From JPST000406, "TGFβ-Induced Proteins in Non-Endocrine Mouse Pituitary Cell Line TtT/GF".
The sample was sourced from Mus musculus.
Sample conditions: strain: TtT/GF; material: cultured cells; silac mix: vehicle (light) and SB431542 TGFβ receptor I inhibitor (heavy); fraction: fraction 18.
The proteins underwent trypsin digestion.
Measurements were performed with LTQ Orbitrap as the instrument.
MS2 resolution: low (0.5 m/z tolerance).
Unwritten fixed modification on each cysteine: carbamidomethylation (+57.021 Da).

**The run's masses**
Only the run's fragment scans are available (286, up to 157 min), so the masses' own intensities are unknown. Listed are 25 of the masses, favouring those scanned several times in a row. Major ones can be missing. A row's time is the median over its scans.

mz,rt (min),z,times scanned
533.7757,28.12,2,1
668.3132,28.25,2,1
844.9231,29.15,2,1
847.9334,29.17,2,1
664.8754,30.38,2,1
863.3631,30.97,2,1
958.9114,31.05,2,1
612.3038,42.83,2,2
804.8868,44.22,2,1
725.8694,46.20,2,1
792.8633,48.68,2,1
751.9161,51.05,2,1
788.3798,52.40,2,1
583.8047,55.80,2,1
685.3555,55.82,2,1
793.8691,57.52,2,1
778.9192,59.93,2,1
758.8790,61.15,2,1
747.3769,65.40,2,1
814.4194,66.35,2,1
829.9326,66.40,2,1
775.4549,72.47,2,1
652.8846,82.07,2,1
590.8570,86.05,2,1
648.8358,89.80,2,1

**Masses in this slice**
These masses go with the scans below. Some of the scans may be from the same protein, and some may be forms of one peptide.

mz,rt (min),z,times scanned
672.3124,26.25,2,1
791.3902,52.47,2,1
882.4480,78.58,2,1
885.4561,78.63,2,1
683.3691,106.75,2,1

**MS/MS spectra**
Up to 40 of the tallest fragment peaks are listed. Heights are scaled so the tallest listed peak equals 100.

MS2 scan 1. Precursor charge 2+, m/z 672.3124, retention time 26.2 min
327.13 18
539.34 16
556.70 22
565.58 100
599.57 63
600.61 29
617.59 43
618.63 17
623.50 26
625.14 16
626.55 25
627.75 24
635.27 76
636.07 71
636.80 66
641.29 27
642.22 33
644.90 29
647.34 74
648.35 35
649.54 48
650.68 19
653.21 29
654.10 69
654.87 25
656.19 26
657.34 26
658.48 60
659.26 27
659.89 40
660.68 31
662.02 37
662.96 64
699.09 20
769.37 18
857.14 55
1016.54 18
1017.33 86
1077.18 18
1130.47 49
Suggested sequence: NVLCSACSGQGGK(+6.02)
Match confidence: secure, 99%
Source protein: DnaJ homolog subfamily A member 2 (Dnaja2, Q9QYJ0)
Peak annotations: 327.13 b(3), 539.34 y(6), 565.58 y(11)^2, 662.96 precursor-18^2, 699.09 y(7), 857.14 y(9), 1017.33 y(10), 1077.18 b(10), 1130.47 y(11)

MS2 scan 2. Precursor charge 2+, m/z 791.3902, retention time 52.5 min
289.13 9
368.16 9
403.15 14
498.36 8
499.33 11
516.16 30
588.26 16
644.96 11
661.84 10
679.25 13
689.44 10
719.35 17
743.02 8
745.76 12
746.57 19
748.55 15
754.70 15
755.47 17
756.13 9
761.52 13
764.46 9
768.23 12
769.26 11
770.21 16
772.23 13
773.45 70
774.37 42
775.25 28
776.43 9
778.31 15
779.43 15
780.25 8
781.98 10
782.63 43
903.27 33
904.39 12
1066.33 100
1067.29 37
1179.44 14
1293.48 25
Suggested sequence: CQNIYLTTGYAGSK(+6.02)
Match confidence: secure, 99%
Source protein: NF-kappa-B-repressing factor (Nkrf, Q8BY02)
Peak annotations: 289.13 b(2), 368.16 y(4), 403.15 b(3), 516.16 b(4), 588.26 y(6), 679.25 b(5), 689.44 y(7), 772.23 y(8)-18, 782.63 precursor-18^2, 903.27 y(9), 904.39 y(9) 13C, 1066.33 y(10), 1067.29 y(10) 13C, 1179.44 y(11), 1293.48 y(12)

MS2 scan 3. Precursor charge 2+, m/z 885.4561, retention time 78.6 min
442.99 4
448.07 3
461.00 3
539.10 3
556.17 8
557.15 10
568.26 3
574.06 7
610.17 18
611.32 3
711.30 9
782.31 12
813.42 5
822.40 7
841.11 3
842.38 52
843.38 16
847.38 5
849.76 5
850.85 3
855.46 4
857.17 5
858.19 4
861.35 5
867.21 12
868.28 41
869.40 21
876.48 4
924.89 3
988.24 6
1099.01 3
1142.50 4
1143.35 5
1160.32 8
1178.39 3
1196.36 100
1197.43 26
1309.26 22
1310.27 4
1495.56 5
Suggested sequence: CNSVLPGFIATPMTQK(+6.02)
Match confidence: probable, 90%
Source protein: (3R)-3-hydroxyacyl-CoA dehydrogenase (Hsd17b8, P50171)
Peak annotations: 442.99 b(4)-18, 448.07 y(8)^2, 461.00 b(4), 556.17 b(5)-18, 557.15 b(5)-17, 574.06 b(5), 610.17 y(5), 611.32 y(5) 13C, 711.30 y(6), 782.31 y(7), 857.17 b(8)-18, 988.24 b(9), 1142.50 b(11)-18, 1143.35 b(11)-17, 1160.32 b(11), 1178.39 y(11)-18, 1196.36 y(11), 1197.43 y(11) 13C, 1309.26 y(12), 1310.27 y(12) 13C, 1495.56 y(14)

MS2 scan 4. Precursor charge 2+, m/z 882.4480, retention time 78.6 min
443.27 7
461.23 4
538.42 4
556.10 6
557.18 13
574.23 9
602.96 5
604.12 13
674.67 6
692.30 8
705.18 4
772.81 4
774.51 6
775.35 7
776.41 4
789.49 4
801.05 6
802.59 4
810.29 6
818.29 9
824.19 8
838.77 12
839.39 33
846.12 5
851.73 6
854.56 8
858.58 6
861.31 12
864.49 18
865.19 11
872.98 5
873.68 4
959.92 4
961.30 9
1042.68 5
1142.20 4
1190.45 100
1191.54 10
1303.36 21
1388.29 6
Against scan 3, this peptide measures about 6.02 Da lighter. Shared peaks include that scan's b(4) and b(5). Shifted by that mass: that scan's y(5) to 604.12, y(6) to 705.18, y(11) to 1190.45, y(12) to 1303.36.
Suggested sequence: CNSVLPGFIATPMTQK
Match confidence: probable, 90%
Source protein: (3R)-3-hydroxyacyl-CoA dehydrogenase (Hsd17b8, P50171)
Peak annotations: 461.23 b(4), 556.10 b(5)-18, 557.18 b(5)-17, 574.23 b(5), 604.12 y(5), 705.18 y(6), 1190.45 y(11), 1191.54 y(11) 13C, 1303.36 y(12)

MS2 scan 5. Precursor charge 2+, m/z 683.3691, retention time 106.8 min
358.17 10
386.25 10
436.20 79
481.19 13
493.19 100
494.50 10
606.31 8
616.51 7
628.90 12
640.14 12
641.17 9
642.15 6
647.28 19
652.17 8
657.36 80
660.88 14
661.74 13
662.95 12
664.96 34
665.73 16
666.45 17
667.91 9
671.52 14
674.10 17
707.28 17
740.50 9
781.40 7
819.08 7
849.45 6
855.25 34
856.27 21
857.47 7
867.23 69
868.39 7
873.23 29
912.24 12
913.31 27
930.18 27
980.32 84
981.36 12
Suggested sequence: NTGIICTIGPASR(+6.02)
Match confidence: secure, 99%
Source protein: Pyruvate kinase PKM (Pkm, P52480)
Peak annotations: 358.17 a(4), 386.25 b(4), 436.20 y(4), 481.19 b(5)-18, 493.19 y(5), 606.31 y(6), 674.10 precursor-18^2, 707.28 y(7), 849.45 y(8)-18, 855.25 b(8)-18, 867.23 y(8), 868.39 y(8) 13C, 873.23 b(8), 912.24 b(9)-18, 913.31 b(9)-17, 930.18 b(9), 980.32 y(9), 981.36 y(9) 13C

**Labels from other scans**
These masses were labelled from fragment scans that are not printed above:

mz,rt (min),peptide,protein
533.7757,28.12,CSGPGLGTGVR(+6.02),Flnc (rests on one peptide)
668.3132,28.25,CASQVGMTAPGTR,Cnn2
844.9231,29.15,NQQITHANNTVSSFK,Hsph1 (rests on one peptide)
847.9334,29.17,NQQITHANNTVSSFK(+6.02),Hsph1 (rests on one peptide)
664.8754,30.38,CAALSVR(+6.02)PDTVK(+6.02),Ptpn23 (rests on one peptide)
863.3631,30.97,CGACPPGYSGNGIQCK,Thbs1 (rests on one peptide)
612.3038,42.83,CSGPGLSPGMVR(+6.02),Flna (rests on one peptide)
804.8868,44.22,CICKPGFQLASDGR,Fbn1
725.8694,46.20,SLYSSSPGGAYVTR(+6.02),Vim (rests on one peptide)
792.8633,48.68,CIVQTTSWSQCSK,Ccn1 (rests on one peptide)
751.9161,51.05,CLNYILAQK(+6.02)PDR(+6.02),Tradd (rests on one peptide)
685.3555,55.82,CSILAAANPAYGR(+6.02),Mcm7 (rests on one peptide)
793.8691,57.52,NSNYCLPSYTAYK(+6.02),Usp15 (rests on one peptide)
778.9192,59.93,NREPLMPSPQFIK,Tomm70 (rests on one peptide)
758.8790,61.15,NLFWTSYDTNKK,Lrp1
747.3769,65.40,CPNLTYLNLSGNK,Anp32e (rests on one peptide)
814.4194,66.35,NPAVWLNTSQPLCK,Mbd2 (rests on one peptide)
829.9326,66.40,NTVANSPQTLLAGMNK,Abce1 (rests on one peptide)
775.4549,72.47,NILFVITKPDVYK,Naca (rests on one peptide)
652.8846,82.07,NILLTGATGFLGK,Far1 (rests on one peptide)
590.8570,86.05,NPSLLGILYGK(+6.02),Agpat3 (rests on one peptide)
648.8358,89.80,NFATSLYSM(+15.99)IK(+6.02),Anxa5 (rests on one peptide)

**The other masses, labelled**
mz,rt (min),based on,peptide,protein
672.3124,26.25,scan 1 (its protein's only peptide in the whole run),NVLCSACSGQGGK(+6.02),Dnaja2 (rests on one peptide)
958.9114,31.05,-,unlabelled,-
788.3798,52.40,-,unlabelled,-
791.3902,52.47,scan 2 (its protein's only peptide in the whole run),CQNIYLTTGYAGSK(+6.02),Nkrf (rests on one peptide)
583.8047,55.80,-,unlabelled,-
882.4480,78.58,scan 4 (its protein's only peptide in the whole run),CNSVLPGFIATPMTQK,Hsd17b8 (rests on one peptide)
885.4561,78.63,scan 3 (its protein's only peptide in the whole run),CNSVLPGFIATPMTQK(+6.02),Hsd17b8 (rests on one peptide)
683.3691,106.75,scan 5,NTGIICTIGPASR(+6.02),Pkm